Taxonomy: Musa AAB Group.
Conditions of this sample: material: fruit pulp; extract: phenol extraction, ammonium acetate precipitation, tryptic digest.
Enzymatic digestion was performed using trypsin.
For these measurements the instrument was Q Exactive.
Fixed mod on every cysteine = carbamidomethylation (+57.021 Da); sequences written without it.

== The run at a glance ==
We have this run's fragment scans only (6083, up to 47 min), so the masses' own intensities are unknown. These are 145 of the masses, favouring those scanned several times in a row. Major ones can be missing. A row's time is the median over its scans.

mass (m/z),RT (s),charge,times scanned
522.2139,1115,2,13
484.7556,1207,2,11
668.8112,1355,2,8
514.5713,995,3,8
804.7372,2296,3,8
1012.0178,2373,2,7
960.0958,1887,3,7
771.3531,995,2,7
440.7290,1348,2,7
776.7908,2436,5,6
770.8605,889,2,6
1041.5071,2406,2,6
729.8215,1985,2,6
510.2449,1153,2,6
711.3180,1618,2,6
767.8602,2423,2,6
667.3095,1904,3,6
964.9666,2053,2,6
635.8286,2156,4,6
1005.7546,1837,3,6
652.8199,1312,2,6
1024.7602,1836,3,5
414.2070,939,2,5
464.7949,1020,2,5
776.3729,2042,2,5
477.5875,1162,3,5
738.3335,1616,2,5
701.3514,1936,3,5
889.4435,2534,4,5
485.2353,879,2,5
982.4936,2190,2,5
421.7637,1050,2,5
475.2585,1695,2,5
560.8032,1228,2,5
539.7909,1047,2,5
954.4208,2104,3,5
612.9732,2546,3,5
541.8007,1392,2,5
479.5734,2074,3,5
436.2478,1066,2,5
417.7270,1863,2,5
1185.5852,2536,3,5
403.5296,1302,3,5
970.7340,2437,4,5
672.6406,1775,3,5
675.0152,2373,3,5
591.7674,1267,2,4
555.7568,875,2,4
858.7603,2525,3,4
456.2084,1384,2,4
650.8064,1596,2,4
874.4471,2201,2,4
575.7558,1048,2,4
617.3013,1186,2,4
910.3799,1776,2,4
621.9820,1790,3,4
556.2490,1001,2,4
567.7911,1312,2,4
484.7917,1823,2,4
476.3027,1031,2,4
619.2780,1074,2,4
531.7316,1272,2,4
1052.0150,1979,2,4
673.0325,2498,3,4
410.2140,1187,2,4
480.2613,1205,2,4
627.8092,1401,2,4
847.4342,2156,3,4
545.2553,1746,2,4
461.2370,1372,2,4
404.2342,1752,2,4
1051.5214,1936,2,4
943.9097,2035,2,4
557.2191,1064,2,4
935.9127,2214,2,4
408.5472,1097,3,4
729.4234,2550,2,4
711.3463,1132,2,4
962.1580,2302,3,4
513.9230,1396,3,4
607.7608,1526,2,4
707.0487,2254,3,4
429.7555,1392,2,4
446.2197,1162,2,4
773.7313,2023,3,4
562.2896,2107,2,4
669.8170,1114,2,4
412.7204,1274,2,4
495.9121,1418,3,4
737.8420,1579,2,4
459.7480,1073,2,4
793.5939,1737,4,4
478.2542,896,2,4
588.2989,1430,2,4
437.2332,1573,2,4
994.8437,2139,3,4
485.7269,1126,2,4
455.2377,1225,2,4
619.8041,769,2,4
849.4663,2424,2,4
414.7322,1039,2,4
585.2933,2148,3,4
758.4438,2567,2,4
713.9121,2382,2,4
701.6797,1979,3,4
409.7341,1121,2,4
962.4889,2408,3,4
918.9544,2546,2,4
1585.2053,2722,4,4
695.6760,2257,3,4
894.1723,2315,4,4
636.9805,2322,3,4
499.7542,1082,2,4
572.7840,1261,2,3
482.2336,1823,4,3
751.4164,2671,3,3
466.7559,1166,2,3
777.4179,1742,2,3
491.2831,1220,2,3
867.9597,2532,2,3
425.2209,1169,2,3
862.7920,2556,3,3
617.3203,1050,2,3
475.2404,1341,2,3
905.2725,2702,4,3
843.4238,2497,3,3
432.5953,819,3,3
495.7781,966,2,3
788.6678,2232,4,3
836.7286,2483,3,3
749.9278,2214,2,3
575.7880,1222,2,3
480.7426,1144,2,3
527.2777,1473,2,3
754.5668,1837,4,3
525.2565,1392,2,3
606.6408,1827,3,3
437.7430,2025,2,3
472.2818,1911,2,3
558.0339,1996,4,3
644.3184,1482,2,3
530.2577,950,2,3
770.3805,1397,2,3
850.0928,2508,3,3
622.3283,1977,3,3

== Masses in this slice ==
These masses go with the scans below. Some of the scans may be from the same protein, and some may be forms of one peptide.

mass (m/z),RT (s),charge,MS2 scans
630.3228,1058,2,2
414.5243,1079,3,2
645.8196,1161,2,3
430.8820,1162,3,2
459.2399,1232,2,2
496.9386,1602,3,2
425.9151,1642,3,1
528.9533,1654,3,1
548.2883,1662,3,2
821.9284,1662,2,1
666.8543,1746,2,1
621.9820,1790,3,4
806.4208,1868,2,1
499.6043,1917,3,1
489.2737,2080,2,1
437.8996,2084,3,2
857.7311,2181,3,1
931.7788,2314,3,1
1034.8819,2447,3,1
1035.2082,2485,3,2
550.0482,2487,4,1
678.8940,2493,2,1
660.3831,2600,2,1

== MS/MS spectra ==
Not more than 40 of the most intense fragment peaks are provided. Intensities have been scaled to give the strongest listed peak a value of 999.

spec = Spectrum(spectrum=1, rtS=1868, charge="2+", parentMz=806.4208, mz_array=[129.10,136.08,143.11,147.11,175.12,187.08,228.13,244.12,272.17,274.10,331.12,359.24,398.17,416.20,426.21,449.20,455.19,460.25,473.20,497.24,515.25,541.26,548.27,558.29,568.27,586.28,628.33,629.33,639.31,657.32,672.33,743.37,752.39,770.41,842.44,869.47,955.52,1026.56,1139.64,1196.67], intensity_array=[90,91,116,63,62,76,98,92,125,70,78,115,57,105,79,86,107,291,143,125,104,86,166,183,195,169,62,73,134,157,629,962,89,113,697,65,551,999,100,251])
Marked peaks:
175.12,y1
272.17,y2
274.10,SGE internal
331.12,SGEG internal
398.17,b5-H2O
455.19,b6-H2O
460.25,y4
473.20,b6
558.29,a7
568.27,b7-H2O
586.28,b7
629.33,a8
639.31,b8-H2O
657.32,b8
672.33,y6
743.37,y7
752.39,b9-H2O
770.41,b9
842.44,y8
869.47,b10
955.52,y9
1026.56,y10
1139.64,y11
1196.67,y12
Call: AASGEGIALVAPDTSPR, 0.99
Source protein: S-formylglutathione hydrolase (MUK42_20805, A0A9E7FW18, Musa troglodytarum)

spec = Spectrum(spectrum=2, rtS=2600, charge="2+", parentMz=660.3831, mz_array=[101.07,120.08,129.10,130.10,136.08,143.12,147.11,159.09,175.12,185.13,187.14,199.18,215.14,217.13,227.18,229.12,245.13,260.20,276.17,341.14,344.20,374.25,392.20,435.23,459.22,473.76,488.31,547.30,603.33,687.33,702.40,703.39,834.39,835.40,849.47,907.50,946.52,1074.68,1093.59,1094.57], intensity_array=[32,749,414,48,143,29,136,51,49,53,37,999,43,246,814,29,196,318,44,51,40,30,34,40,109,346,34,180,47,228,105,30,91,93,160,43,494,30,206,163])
Marked peaks:
120.08,imm F
129.10,y1-H2O
147.11,y1
199.18,a2
217.13,FP-CO internal
227.18,b2
229.12,DL internal
245.13,FP internal
260.20,y2
344.20,PFV internal
374.25,b3
459.22,PFVD internal
473.76,y8^2
488.31,y4
547.30,y9^2
603.33,y5
687.33,PFVDLD internal
702.40,y6
849.47,y7
946.52,y8
1093.59,y9
Call: LIFPFVDLDIK, 0.99
Source protein: Isocitrate dehydrogenase [NADP] (GSMUA_130970.1, A0A804ITK2, Musa acuminata)

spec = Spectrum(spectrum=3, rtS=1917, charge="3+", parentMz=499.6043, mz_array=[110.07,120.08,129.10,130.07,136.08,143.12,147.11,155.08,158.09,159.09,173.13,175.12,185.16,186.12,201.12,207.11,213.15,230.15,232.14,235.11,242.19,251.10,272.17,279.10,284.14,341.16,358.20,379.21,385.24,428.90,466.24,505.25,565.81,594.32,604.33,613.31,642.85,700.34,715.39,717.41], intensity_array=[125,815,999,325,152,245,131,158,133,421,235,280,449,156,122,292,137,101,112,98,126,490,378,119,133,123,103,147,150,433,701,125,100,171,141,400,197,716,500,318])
Marked peaks:
120.08,imm F
158.09,y1-NH3
175.12,y1
186.12,b2
232.14,y2
379.21,y3
466.24,y4
613.31,y5
700.34,y6
Call: GKKPWSLSFSFGR, 0.99
Source protein: Fructose-bisphosphate aldolase (GSMUA_335010.1, A0A804K1M4, Musa acuminata)

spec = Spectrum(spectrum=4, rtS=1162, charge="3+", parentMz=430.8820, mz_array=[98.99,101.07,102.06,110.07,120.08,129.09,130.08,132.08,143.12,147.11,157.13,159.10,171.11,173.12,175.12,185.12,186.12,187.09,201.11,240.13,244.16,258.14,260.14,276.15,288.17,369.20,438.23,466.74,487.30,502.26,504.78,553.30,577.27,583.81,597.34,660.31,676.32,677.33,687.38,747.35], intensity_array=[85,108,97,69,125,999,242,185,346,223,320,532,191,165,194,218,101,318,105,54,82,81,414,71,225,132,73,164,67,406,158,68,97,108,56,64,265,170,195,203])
Marked peaks:
102.06,imm E
147.11,y1
258.14,y2-H2O
260.14,a2
276.15,y2
438.23,y7^2
466.74,y8^2
502.26,y9^2
747.35,y6
Call: TWAGKEENVEK, 0.99
Source protein: a variant or close relative of Fructose-bisphosphate aldolase (GSMUA_335010.1, A0A804K1M4, Musa acuminata)

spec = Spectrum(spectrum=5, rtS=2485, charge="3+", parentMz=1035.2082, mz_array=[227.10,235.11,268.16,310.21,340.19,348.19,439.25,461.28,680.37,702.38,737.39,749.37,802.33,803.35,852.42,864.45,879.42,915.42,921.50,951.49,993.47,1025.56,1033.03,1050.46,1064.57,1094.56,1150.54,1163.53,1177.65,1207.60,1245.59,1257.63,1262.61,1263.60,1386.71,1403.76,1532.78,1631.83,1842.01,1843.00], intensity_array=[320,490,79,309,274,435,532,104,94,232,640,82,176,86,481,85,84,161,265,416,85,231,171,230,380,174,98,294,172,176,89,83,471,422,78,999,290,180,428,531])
Marked peaks:
235.11,b2
310.21,LVP internal
340.19,PEI internal
348.19,b3
439.25,PIVE internal
461.28,b4
680.37,y6
702.38,y13^2
737.39,y7
749.37,b6
852.42,y8
864.45,y16-NH3^2
921.50,y17^2
951.49,y9
1050.46,b9
1064.57,y10
1163.53,b10
1177.65,y11
1245.59,b11-NH3
1262.61,b11
1386.71,y13-NH3
1403.76,y13
1532.78,y14
1842.01,y17
Call: YAIICQEN[Deamidated]GLVPIVEPEILVDGPHDIAK, 0.90
Source protein: Fructose-bisphosphate aldolase (GSMUA_335010.1, A0A804K1M4, Musa acuminata)

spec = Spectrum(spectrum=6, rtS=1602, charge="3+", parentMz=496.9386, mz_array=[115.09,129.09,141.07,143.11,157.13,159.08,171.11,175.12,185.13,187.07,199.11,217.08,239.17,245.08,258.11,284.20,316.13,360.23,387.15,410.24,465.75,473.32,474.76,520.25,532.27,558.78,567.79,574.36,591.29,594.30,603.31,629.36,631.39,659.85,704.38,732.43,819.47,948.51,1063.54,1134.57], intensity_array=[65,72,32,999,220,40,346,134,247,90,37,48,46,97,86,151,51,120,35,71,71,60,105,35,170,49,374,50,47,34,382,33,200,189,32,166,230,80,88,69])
Marked peaks:
157.13,LA-CO internal
159.08,TG internal
171.11,b2
175.12,y1
185.13,LA internal
187.07,AD internal
217.08,ES internal
245.08,DE internal
258.11,AAD internal
284.20,b3
360.23,y3
410.24,y8^2
465.75,y9-H2O^2
473.32,y4
474.76,y9^2
532.27,y10^2
558.78,y11-H2O^2
567.79,y11^2
574.36,y5
594.30,y12-H2O^2
603.31,y12^2
631.39,y6
659.85,y13^2
732.43,y7
819.47,y8
948.51,y9
1063.54,y10
1134.57,y11
Call: GILAADESTGTIGKR, 0.99
Source protein: Fructose-bisphosphate aldolase (GSMUA_335010.1, A0A804K1M4, Musa acuminata)

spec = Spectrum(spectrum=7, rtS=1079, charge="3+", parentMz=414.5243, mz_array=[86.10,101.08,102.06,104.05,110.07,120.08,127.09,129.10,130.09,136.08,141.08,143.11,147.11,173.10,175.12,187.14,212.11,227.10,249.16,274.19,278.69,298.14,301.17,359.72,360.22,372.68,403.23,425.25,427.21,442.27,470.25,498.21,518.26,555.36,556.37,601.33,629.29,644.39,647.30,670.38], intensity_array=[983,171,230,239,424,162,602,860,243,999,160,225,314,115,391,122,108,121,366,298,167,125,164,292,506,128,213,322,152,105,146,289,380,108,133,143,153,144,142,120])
Marked peaks:
102.06,imm E
104.05,imm M
110.07,imm H
175.12,y1
274.19,y2
298.14,b6^2
372.68,y6^2
403.23,y3
498.21,b5
518.26,y4
629.29,y5-H2O
647.30,y5
Call: MTHGAPEDEVR, 0.99
Source protein: superoxide dismutase (GSMUA_239330.1, A0A8D7F0V7, Musa acuminata)

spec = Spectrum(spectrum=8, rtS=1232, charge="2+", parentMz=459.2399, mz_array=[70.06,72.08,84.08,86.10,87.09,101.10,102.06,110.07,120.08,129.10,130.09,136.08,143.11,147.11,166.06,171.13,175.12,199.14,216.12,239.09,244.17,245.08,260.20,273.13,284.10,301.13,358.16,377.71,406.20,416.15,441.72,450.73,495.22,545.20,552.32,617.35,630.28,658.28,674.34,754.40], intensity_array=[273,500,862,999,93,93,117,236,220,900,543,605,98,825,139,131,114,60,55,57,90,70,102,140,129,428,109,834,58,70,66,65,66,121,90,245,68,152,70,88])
Marked peaks:
86.10,imm L/I
102.06,imm E
110.07,imm H
129.10,y1-H2O
130.09,y1-NH3
136.08,imm Y
147.11,y1
245.08,DE internal
260.20,y2
273.13,a2
301.13,b2
358.16,DEL internal
377.71,y6^2
416.15,b3
450.73,precursor-NH3^2
495.22,HDEL internal
545.20,b4
617.35,y5
630.28,a5
658.28,b5
754.40,y6
Call: YHDELIK, 0.99
Source protein: a variant or close relative of Fructose-bisphosphate aldolase (GSMUA_335010.1, A0A804K1M4, Musa acuminata)

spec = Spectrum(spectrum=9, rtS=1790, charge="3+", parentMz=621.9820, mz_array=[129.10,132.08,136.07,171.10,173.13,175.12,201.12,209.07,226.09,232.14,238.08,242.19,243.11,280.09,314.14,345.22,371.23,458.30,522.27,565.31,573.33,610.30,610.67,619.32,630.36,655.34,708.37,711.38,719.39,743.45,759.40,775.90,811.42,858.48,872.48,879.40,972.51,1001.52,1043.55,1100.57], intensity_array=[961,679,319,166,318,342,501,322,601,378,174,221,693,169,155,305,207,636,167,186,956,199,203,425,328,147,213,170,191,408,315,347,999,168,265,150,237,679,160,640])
Marked peaks: none
Call: no confident match

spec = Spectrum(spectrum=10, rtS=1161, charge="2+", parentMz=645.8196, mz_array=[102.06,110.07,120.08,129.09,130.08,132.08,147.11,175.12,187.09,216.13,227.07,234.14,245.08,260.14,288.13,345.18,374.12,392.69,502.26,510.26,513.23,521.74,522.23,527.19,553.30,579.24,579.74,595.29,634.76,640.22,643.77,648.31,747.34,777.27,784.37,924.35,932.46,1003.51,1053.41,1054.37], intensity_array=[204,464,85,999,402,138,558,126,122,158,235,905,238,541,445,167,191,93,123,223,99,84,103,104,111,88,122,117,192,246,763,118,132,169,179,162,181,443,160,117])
The same neutral mass as scan 4, at another charge and at about the same time. Shared peaks include that scan's y1, y6 and y9^2.
Marked peaks:
102.06,imm E
147.11,y1
260.14,a2
288.13,b2
392.69,b7-H2O^2
502.26,y9^2
595.29,y10^2
747.34,y6
784.37,b7-H2O
932.46,y8
1003.51,y9
Call: TWAGKEENVEK, 0.99
Source protein: a variant or close relative of Fructose-bisphosphate aldolase (GSMUA_335010.1, A0A804K1M4, Musa acuminata)

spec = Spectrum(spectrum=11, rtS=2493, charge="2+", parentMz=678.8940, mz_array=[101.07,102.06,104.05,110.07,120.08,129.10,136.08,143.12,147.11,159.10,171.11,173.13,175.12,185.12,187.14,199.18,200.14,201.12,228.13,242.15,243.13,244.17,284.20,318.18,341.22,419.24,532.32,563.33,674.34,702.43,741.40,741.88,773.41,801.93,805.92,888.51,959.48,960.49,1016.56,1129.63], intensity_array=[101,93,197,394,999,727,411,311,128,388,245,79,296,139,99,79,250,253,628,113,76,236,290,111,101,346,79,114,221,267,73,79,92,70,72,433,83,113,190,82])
Marked peaks:
101.07,imm Q
120.08,imm F
143.12,GL-CO internal
171.11,GL internal
175.12,y1
200.14,a2
228.13,b2
242.15,LQ internal
284.20,GLI internal
341.22,b3
419.24,y3
532.32,y4
702.43,y6
888.51,y7
1016.56,y8
1129.63,y9
Call: LNLQWGLIPFR, 0.99
Source protein: Pyruvate kinase (GSMUA_133740.1, A0A8D7A6S5, Musa acuminata)

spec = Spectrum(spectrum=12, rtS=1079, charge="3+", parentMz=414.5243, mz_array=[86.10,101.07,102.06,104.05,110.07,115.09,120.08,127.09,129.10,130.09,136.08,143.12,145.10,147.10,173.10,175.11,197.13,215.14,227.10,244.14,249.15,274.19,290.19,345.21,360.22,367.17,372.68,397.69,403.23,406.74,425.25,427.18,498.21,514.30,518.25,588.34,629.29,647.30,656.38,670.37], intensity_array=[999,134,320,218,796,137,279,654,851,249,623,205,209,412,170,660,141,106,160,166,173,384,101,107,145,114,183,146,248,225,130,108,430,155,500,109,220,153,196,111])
Same precursor as scan 7 and at about the same time. Shared peaks include that scan's b5, y2, y3, y4, y5 and y6^2.
Marked peaks:
102.06,imm E
104.05,imm M
110.07,imm H
274.19,y2
367.17,THGA internal
372.68,y6^2
403.23,y3
427.18,b4
498.21,b5
518.25,y4
629.29,y5-H2O
647.30,y5
Call: MTHGAPEDEVR, 0.99
Source protein: superoxide dismutase (GSMUA_239330.1, A0A8D7F0V7, Musa acuminata)

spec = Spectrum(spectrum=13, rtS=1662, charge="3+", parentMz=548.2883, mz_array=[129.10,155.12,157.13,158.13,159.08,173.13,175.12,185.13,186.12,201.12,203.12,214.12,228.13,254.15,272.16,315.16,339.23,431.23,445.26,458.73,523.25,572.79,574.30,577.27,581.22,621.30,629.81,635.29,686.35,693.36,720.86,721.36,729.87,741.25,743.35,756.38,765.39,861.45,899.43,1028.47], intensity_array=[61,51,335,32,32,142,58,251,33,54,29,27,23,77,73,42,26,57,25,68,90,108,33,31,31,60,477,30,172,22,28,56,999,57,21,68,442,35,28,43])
Marked peaks:
157.13,a2
173.13,SI-CO internal
175.12,y1
185.13,b2
186.12,NV-CO internal
201.12,SI internal
214.12,NV internal
228.13,IN internal
254.15,b3-H2O
272.16,b3
315.16,SIN internal
445.26,y3
458.73,y7^2
523.25,y8^2
572.79,y9^2
574.30,y4
621.30,y10-NH3^2
629.81,y10^2
686.35,y11^2
720.86,y12-H2O^2
721.36,y12-NH3^2
729.87,y12^2
756.38,y13-H2O^2
765.39,y13^2
899.43,y7-NH3
1028.47,y8-NH3
Call: LASINVENVEENRR, 0.99
Source protein: Fructose-bisphosphate aldolase (GSMUA_335010.1, A0A804K1M4, Musa acuminata)

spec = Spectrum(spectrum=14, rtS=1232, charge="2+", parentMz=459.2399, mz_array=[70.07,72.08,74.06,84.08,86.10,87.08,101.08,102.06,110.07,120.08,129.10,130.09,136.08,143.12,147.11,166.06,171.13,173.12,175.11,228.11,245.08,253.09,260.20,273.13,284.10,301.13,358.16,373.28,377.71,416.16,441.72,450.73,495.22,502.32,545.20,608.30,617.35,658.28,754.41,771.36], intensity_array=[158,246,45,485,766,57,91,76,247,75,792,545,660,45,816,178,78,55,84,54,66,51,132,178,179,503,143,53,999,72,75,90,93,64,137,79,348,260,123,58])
The same precursor as scan 8 and at about the same time. The peaks in common include scan 8's b3, b4, b5, y1, y2, y5, y6 and y6^2.
Marked peaks:
86.10,imm L/I
102.06,imm E
110.07,imm H
129.10,y1-H2O
130.09,y1-NH3
136.08,imm Y
147.11,y1
245.08,DE internal
253.09,HD internal
260.20,y2
273.13,a2
301.13,b2
358.16,DEL internal
373.28,y3
377.71,y6^2
416.16,b3
450.73,precursor-NH3^2
495.22,HDEL internal
502.32,y4
545.20,b4
617.35,y5
658.28,b5
754.41,y6
771.36,b6
Call: YHDELIK, 0.99
Source protein: a variant or close relative of Fructose-bisphosphate aldolase (GSMUA_335010.1, A0A804K1M4, Musa acuminata)

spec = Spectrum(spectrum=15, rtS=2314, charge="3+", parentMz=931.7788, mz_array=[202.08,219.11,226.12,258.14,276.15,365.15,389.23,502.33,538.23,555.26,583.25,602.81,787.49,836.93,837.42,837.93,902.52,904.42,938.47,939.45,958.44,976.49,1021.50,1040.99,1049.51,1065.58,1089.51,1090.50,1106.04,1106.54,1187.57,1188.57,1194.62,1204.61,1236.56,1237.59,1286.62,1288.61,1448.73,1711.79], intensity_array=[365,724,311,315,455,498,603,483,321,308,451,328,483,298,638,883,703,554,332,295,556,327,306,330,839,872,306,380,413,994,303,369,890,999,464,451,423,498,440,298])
Marked peaks:
219.11,b2
276.15,y2
365.15,SNY internal
502.33,y4
555.26,a5
583.25,b5
787.49,y7
902.52,y8
1040.99,y18-NH3^2
1049.51,y18^2
1065.58,y9
1106.04,y19^2
1106.54,y19^2+i
1187.57,y20^2
1194.62,y10
Call: AFSNYLGSDKSDWQEYDATLLIEK, 0.90
Source protein: S-formylglutathione hydrolase (MUK42_20805, A0A9E7FW18, Musa troglodytarum)

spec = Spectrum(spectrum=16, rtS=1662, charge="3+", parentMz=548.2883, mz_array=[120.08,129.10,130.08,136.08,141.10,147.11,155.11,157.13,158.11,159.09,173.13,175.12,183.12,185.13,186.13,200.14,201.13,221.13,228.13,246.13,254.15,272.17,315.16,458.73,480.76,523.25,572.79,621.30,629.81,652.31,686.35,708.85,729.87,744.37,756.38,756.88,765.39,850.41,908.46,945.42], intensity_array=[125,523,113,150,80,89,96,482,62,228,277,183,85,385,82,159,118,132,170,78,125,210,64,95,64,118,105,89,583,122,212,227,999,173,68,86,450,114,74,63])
The same precursor as scan 13 and at about the same time. The peaks in common include that scan's y1, y7^2, y8^2, y9^2, y10^2, y11^2, y12^2 and y13^2.
Marked peaks:
157.13,a2
173.13,SI-CO internal
175.12,y1
185.13,b2
201.13,SI internal
254.15,b3-H2O
315.16,SIN internal
458.73,y7^2
523.25,y8^2
572.79,y9^2
621.30,y10-NH3^2
629.81,y10^2
686.35,y11^2
729.87,y12^2
756.38,y13-H2O^2
756.88,y13-H2O^2+i
765.39,y13^2
Call: LASINVENVEENRR, 0.99
Source protein: Fructose-bisphosphate aldolase (GSMUA_335010.1, A0A804K1M4, Musa acuminata)

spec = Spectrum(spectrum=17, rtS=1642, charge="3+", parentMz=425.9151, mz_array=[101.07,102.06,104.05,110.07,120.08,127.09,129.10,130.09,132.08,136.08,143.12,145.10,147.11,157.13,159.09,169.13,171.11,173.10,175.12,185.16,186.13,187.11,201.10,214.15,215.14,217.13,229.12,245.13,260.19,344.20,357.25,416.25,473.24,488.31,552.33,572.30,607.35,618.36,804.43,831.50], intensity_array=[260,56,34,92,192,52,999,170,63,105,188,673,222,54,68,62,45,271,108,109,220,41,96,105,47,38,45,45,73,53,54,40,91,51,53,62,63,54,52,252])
Marked peaks:
102.06,imm E
120.08,imm F
129.10,y1-H2O
145.10,a2
147.11,y1
344.20,PFV internal
416.25,y7^2
473.24,PFVE internal
488.31,y4
552.33,y10^2
572.30,PFVEV internal
831.50,y7
Call: TASGKPFVEVLK, 0.90
Source protein: Fructose-bisphosphate aldolase (GSMUA_335010.1, A0A804K1M4, Musa acuminata)

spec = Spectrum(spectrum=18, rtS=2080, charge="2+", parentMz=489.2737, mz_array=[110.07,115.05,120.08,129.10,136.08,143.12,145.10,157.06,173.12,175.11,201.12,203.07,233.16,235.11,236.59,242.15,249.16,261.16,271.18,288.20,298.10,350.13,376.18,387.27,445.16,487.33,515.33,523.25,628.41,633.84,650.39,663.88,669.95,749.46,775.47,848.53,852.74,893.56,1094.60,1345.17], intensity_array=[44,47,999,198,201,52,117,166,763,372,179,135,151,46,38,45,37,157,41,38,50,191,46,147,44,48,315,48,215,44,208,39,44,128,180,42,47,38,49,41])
Marked peaks:
120.08,imm F
203.07,b2
271.18,y2-NH3
288.20,y2
350.13,b3
387.27,y3
515.33,y4
628.41,y5
775.47,y6
Call: SDFLQVLR, 0.99
Source protein: (wild Malaysian banana) hypothetical protein (GSMUA_130670.1, A0A804ITG5, Musa acuminata)

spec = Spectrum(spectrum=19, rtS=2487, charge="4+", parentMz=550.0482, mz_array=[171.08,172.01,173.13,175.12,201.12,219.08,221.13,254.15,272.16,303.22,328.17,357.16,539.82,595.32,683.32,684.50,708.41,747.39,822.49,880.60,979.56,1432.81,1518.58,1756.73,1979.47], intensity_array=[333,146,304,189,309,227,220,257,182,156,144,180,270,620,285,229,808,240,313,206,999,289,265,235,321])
Marked peaks:
173.13,SL-CO internal
175.12,y1
201.12,SL internal
219.08,a2
254.15,ASL-H2O internal
272.16,ASL internal
303.22,y2
357.16,b3-H2O
539.82,y9^2
595.32,y4
683.32,b6-H2O
708.41,y5
979.56,y8
Call: DMKPQTFASLVSALLYEKR, 0.90
Source protein: Proteasome subunit beta (GSMUA_107270.1, A0A804IK05, Musa acuminata)

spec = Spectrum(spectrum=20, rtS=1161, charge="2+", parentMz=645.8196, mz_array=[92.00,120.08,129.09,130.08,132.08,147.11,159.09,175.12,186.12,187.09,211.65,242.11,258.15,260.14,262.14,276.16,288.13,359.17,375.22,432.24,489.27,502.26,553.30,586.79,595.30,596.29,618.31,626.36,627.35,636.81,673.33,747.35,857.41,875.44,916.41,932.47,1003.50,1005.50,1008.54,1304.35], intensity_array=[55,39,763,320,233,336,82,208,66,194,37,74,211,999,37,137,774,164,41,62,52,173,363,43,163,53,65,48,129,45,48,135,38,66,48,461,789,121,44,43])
Same precursor as scan 10 and at about the same time. Recurring here: scan 10's b2, y1, y6, y8, y9, y9^2 and y10^2.
Marked peaks:
147.11,y1
186.12,GK internal
258.15,y2-H2O
260.14,a2
276.16,y2
288.13,b2
359.17,b3
375.22,y3
489.27,y4
502.26,y9^2
595.30,y10^2
618.31,y5
636.81,precursor-H2O^2
673.33,b6
747.35,y6
875.44,y7
916.41,b8
932.47,y8
1003.50,y9
Call: TWAGKEENVEK, 0.99
Source protein: a variant or close relative of Fructose-bisphosphate aldolase (GSMUA_335010.1, A0A804K1M4, Musa acuminata)

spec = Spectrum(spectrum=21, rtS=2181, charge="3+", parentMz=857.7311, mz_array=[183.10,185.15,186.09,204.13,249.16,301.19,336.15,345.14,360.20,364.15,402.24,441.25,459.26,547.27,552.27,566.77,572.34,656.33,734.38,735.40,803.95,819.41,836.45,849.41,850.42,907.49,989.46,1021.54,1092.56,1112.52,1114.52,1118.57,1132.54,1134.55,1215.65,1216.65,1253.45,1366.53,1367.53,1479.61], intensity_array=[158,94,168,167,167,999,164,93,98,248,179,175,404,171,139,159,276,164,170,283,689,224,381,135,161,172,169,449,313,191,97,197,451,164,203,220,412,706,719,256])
Marked peaks:
186.09,GQ internal
204.13,y2
301.19,y3
336.15,a3
364.15,b3
402.24,y4
441.25,y5-H2O
459.26,y5
572.34,y6
735.40,y7
819.41,y8-NH3
836.45,y8
850.42,y16^2
907.49,y9
1021.54,y10
1092.56,y11
1253.45,b10
1366.53,b11
1367.53,b11+i
1479.61,b12
Call: [Acetyl]-SAYCGQYHDELIANATYIGTPGK, 0.99
Source protein: Fructose-bisphosphate aldolase (GSMUA_335010.1, A0A804K1M4, Musa acuminata)

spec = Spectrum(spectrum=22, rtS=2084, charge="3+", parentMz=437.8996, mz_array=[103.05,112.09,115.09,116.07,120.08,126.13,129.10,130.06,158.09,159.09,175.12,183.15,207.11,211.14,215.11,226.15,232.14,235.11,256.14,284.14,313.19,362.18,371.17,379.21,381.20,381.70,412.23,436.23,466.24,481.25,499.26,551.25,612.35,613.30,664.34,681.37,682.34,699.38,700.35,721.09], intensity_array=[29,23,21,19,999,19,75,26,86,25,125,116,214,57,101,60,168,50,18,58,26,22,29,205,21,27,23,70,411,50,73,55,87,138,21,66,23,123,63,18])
Against scan 3, this peptide measures about 185.11 Da lighter. The peaks in common include scan 3's y1, y2, y3, y4 and y5.
Marked peaks:
112.09,imm R-NH3
120.08,imm F
158.09,y1-NH3
159.09,imm W
175.12,y1
207.11,SF-CO internal
215.11,y2-NH3
226.15,b2
232.14,y2
235.11,SF internal
256.14,PW-CO internal
284.14,PW internal
362.18,y3-NH3
371.17,PWS internal
379.21,y3
412.23,b3
466.24,y4
481.25,b4-H2O
499.26,b4
612.35,b5
613.30,y5
681.37,b6-H2O
682.34,y6-H2O
699.38,b6
Call: KPWSLSFSFGR, 0.99
Source protein: Fructose-bisphosphate aldolase (GSMUA_335010.1, A0A804K1M4, Musa acuminata)

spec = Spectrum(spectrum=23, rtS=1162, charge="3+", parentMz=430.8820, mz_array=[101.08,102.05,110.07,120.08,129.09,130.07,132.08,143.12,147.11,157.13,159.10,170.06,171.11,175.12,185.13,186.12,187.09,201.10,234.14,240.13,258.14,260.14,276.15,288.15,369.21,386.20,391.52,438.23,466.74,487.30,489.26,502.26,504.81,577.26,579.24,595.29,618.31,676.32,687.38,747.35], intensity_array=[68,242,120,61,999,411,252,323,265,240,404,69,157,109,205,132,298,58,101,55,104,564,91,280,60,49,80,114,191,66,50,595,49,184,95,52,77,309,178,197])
Same precursor as scan 4 and at about the same time. Recurring here: that scan's y1, y2, y6, y7^2, y8^2 and y9^2.
Marked peaks:
102.05,imm E
147.11,y1
258.14,y2-H2O
260.14,a2
276.15,y2
386.20,AGKE internal
438.23,y7^2
466.74,y8^2
489.26,y4
502.26,y9^2
595.29,y10^2
618.31,y5
747.35,y6
Call: TWAGKEENVEK, 0.99
Source protein: a variant or close relative of Fructose-bisphosphate aldolase (GSMUA_335010.1, A0A804K1M4, Musa acuminata)

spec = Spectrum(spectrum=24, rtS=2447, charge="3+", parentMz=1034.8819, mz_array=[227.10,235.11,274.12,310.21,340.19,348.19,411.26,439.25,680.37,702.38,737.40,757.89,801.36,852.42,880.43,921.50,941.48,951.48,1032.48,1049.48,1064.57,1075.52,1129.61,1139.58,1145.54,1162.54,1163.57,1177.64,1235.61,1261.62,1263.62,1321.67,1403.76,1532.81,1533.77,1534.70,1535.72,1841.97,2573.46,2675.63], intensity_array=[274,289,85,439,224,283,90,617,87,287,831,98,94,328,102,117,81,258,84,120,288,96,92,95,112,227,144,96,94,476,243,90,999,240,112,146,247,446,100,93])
Against scan 5, the neutral mass is about 0.98 Da lighter. Recurring here: scan 5's y9, y10, y11, y13, y13^2, y14, y17 and y17^2. Moved by the same mass: that scan's b9 to 1049.48, b10 to 1162.54, b11 to 1261.62.
Marked peaks:
227.10,EP internal
235.11,b2
274.12,IC internal
310.21,LVP internal
340.19,PEI internal
348.19,b3
439.25,PIVE internal
680.37,y6
702.38,y13^2
737.40,y7
757.89,y14-H2O^2
852.42,y8
921.50,y17^2
951.48,y9
1049.48,b9
1064.57,y10
1145.54,b10-NH3
1162.54,b10
1177.64,y11
1261.62,b11
1321.67,y24^2
1403.76,y13
1532.81,y14
1841.97,y17
Call: YAIICQENGLVPIVEPEILVDGPHDIAK, 0.99
Source protein: Fructose-bisphosphate aldolase (GSMUA_335010.1, A0A804K1M4, Musa acuminata)

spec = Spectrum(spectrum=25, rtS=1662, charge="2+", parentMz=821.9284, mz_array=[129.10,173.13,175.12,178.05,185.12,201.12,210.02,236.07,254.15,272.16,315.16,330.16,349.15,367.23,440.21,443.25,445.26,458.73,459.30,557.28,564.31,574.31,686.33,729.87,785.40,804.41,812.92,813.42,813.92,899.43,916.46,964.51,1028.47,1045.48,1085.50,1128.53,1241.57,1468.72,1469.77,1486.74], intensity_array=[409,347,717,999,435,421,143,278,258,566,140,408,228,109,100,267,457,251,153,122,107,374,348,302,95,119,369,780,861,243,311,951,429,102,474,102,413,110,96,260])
The same neutral mass as scan 13, in a different charge state and at about the same time. Recurring here: that scan's b3, y1, y3, y4, y7^2 and y12^2.
Marked peaks:
173.13,SI-CO internal
175.12,y1
201.12,SI internal
254.15,b3-H2O
272.16,b3
315.16,SIN internal
367.23,b4-H2O
445.26,y3
458.73,y7^2
557.28,y4-NH3
574.31,y4
729.87,y12^2
785.40,y6-NH3
812.92,precursor-H2O^2
813.42,precursor-NH3^2
813.92,precursor-NH3^2+i
899.43,y7-NH3
916.46,y7
1028.47,y8-NH3
1241.57,y10-NH3
1468.72,b13
Call: LASINVENVEENRR, 0.90
Source protein: Fructose-bisphosphate aldolase (GSMUA_335010.1, A0A804K1M4, Musa acuminata)

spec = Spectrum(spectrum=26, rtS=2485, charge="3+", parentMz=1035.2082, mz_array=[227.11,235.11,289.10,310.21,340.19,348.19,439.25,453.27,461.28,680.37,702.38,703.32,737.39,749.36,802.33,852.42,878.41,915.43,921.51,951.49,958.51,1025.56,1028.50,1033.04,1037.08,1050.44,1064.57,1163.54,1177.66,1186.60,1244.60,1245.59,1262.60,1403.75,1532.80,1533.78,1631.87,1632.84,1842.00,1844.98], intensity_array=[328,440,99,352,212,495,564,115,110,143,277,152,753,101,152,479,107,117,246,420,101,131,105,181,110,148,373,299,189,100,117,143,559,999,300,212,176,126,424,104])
The same precursor as scan 5 and at about the same time. The peaks in common include scan 5's y9, y10, y11, y13, y13^2, y14, y17 and y17^2.
Marked peaks:
235.11,b2
289.10,CQ internal
310.21,LVP internal
340.19,PEI internal
348.19,b3
439.25,PIVE internal
453.27,PEIL internal
461.28,b4
680.37,y6
702.38,y13^2
737.39,y7
749.36,b6
852.42,y8
878.41,b7
921.51,y17^2
951.49,y9
1064.57,y10
1163.54,b10
1177.66,y11
1244.60,b11-H2O
1245.59,b11-NH3
1262.60,b11
1403.75,y13
1532.80,y14
1631.87,y15
1842.00,y17
Call: YAIICQEN[Deamidated]GLVPIVEPEILVDGPHDIAK, 0.95
Source protein: Fructose-bisphosphate aldolase (GSMUA_335010.1, A0A804K1M4, Musa acuminata)

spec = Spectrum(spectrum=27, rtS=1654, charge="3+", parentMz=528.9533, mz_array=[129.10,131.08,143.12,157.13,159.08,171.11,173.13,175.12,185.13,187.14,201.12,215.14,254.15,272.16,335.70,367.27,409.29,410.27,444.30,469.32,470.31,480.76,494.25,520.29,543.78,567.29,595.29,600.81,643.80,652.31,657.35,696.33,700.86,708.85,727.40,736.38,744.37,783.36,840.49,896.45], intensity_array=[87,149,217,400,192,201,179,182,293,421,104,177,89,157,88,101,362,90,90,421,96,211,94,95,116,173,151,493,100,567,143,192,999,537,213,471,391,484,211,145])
Marked peaks:
157.13,a2
175.12,y1
254.15,b3-H2O
272.16,b3
494.25,y8^2
543.78,y9^2
600.81,y10^2
657.35,y11^2
700.86,y12^2
727.40,b7
736.38,y13^2
Call: LASINVENVEANRR, 0.99
Source protein: a variant or close relative of Fructose-bisphosphate aldolase (GSMUA_335010.1, A0A804K1M4, Musa acuminata)

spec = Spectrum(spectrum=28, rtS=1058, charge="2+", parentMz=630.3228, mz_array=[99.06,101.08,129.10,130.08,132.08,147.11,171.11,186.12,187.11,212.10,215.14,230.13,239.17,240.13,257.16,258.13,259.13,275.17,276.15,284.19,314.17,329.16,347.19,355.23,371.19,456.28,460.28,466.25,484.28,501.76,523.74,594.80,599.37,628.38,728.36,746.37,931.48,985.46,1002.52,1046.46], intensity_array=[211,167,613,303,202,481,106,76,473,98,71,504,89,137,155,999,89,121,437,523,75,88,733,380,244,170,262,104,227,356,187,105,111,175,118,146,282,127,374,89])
Marked peaks:
129.10,y1-H2O
147.11,y1
230.13,a2
257.16,y2-H2O
275.17,y2
329.16,b3
466.25,y8^2
501.76,y9^2
594.80,y10^2
728.36,y6-H2O
746.37,y6
931.48,y8
985.46,b9
1002.52,y9
Call: AWAGKEENVQK, 0.99
Source protein: Fructose-bisphosphate aldolase (GSMUA_335010.1, A0A804K1M4, Musa acuminata)

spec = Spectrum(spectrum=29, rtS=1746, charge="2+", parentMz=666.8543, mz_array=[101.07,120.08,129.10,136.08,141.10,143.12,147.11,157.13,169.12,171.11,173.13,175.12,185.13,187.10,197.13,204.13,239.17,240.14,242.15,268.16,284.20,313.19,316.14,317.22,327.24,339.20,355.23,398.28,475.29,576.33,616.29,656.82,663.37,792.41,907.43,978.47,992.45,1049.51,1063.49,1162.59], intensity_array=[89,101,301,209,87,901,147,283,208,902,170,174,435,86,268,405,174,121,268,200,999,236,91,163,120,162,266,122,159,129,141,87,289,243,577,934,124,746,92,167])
Against scan 6, the neutral mass is about 156.10 Da lighter. Shared peaks include that scan's b2 and b3. Moved by the same mass: scan 6's y3 to 204.13 (y2 here), y4 to 317.22 (y3 here), y6 to 475.29 (y5 here), y7 to 576.33 (y6 here), y8 to 663.37 (y7 here).
Marked peaks:
129.10,y1-H2O
143.12,a2
147.11,y1
157.13,LA-CO internal
171.11,b2
185.13,LA internal
204.13,y2
284.20,b3
317.22,y3
327.24,a4
355.23,b4
475.29,y5
576.33,y6
663.37,y7
792.41,y8
907.43,y9
978.47,y10
1049.51,y11
1162.59,y12
Call: GILAADESTGTIGK, 0.99
Source protein: Fructose-bisphosphate aldolase (GSMUA_335010.1, A0A804K1M4, Musa acuminata)

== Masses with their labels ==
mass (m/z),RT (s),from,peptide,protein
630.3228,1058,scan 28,AWAGKEENVQK,Fructose-bisphosphate aldolase (A0A804K1M4)
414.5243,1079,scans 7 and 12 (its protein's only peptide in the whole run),MTHGAPEDEVR,superoxide dismutase (A0A8D7F0V7) (rests on one peptide)
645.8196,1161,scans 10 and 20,TWAGKEENVEK,a variant or close relative of Fructose-bisphosphate aldolase (A0A804K1M4)
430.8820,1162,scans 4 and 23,TWAGKEENVEK,a variant or close relative of Fructose-bisphosphate aldolase (A0A804K1M4)
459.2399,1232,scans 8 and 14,YHDELIK,a variant or close relative of Fructose-bisphosphate aldolase (A0A804K1M4)
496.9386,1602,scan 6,GILAADESTGTIGKR,Fructose-bisphosphate aldolase (A0A804K1M4)
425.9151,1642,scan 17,TASGKPFVEVLK,Fructose-bisphosphate aldolase (A0A804K1M4)
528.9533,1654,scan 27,LASINVENVEANRR,a variant or close relative of Fructose-bisphosphate aldolase (A0A804K1M4)
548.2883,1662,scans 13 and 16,LASINVENVEENRR,Fructose-bisphosphate aldolase (A0A804K1M4)
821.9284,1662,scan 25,LASINVENVEENRR,Fructose-bisphosphate aldolase (A0A804K1M4)
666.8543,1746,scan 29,GILAADESTGTIGK,Fructose-bisphosphate aldolase (A0A804K1M4)
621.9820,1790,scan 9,unknown,-
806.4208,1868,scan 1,AASGEGIALVAPDTSPR,S-formylglutathione hydrolase (A0A9E7FW18)
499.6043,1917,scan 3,GKKPWSLSFSFGR,Fructose-bisphosphate aldolase (A0A804K1M4)
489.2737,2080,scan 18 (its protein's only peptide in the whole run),SDFLQVLR,(wild Malaysian banana) hypothetical protein (A0A804ITG5) (rests on one peptide)
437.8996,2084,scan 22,KPWSLSFSFGR,Fructose-bisphosphate aldolase (A0A804K1M4)
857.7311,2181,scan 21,[Acetyl]-SAYCGQYHDELIANATYIGTPGK,Fructose-bisphosphate aldolase (A0A804K1M4)
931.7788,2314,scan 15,AFSNYLGSDKSDWQEYDATLLIEK,S-formylglutathione hydrolase (A0A9E7FW18)
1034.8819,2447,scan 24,YAIICQENGLVPIVEPEILVDGPHDIAK,Fructose-bisphosphate aldolase (A0A804K1M4)
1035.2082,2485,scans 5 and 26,YAIICQEN[Deamidated]GLVPIVEPEILVDGPHDIAK,Fructose-bisphosphate aldolase (A0A804K1M4)
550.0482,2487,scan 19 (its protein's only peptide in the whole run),DMKPQTFASLVSALLYEKR,Proteasome subunit beta (A0A804IK05) (rests on one peptide)
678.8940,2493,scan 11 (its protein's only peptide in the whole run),LNLQWGLIPFR,Pyruvate kinase (A0A8D7A6S5) (rests on one peptide)
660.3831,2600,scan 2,LIFPFVDLDIK,Isocitrate dehydrogenase [NADP] (A0A804ITK2)

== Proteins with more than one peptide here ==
- Scans 1 and 15: 2 peptides of S-formylglutathione hydrolase (MUK42_20805, A0A9E7FW18, Musa troglodytarum). These scans cover residues 73-89 and 190-213 of its 285 residues.
- Scans 3, 4, 5, 6, 8, 10, 13, 14, 16, 17, 20, 21, 22, 23, 24, 25, 26, 27, 28 and 29: 12 peptides of Fructose-bisphosphate aldolase (GSMUA_335010.1, A0A804K1M4, Musa acuminata) or of its close relatives.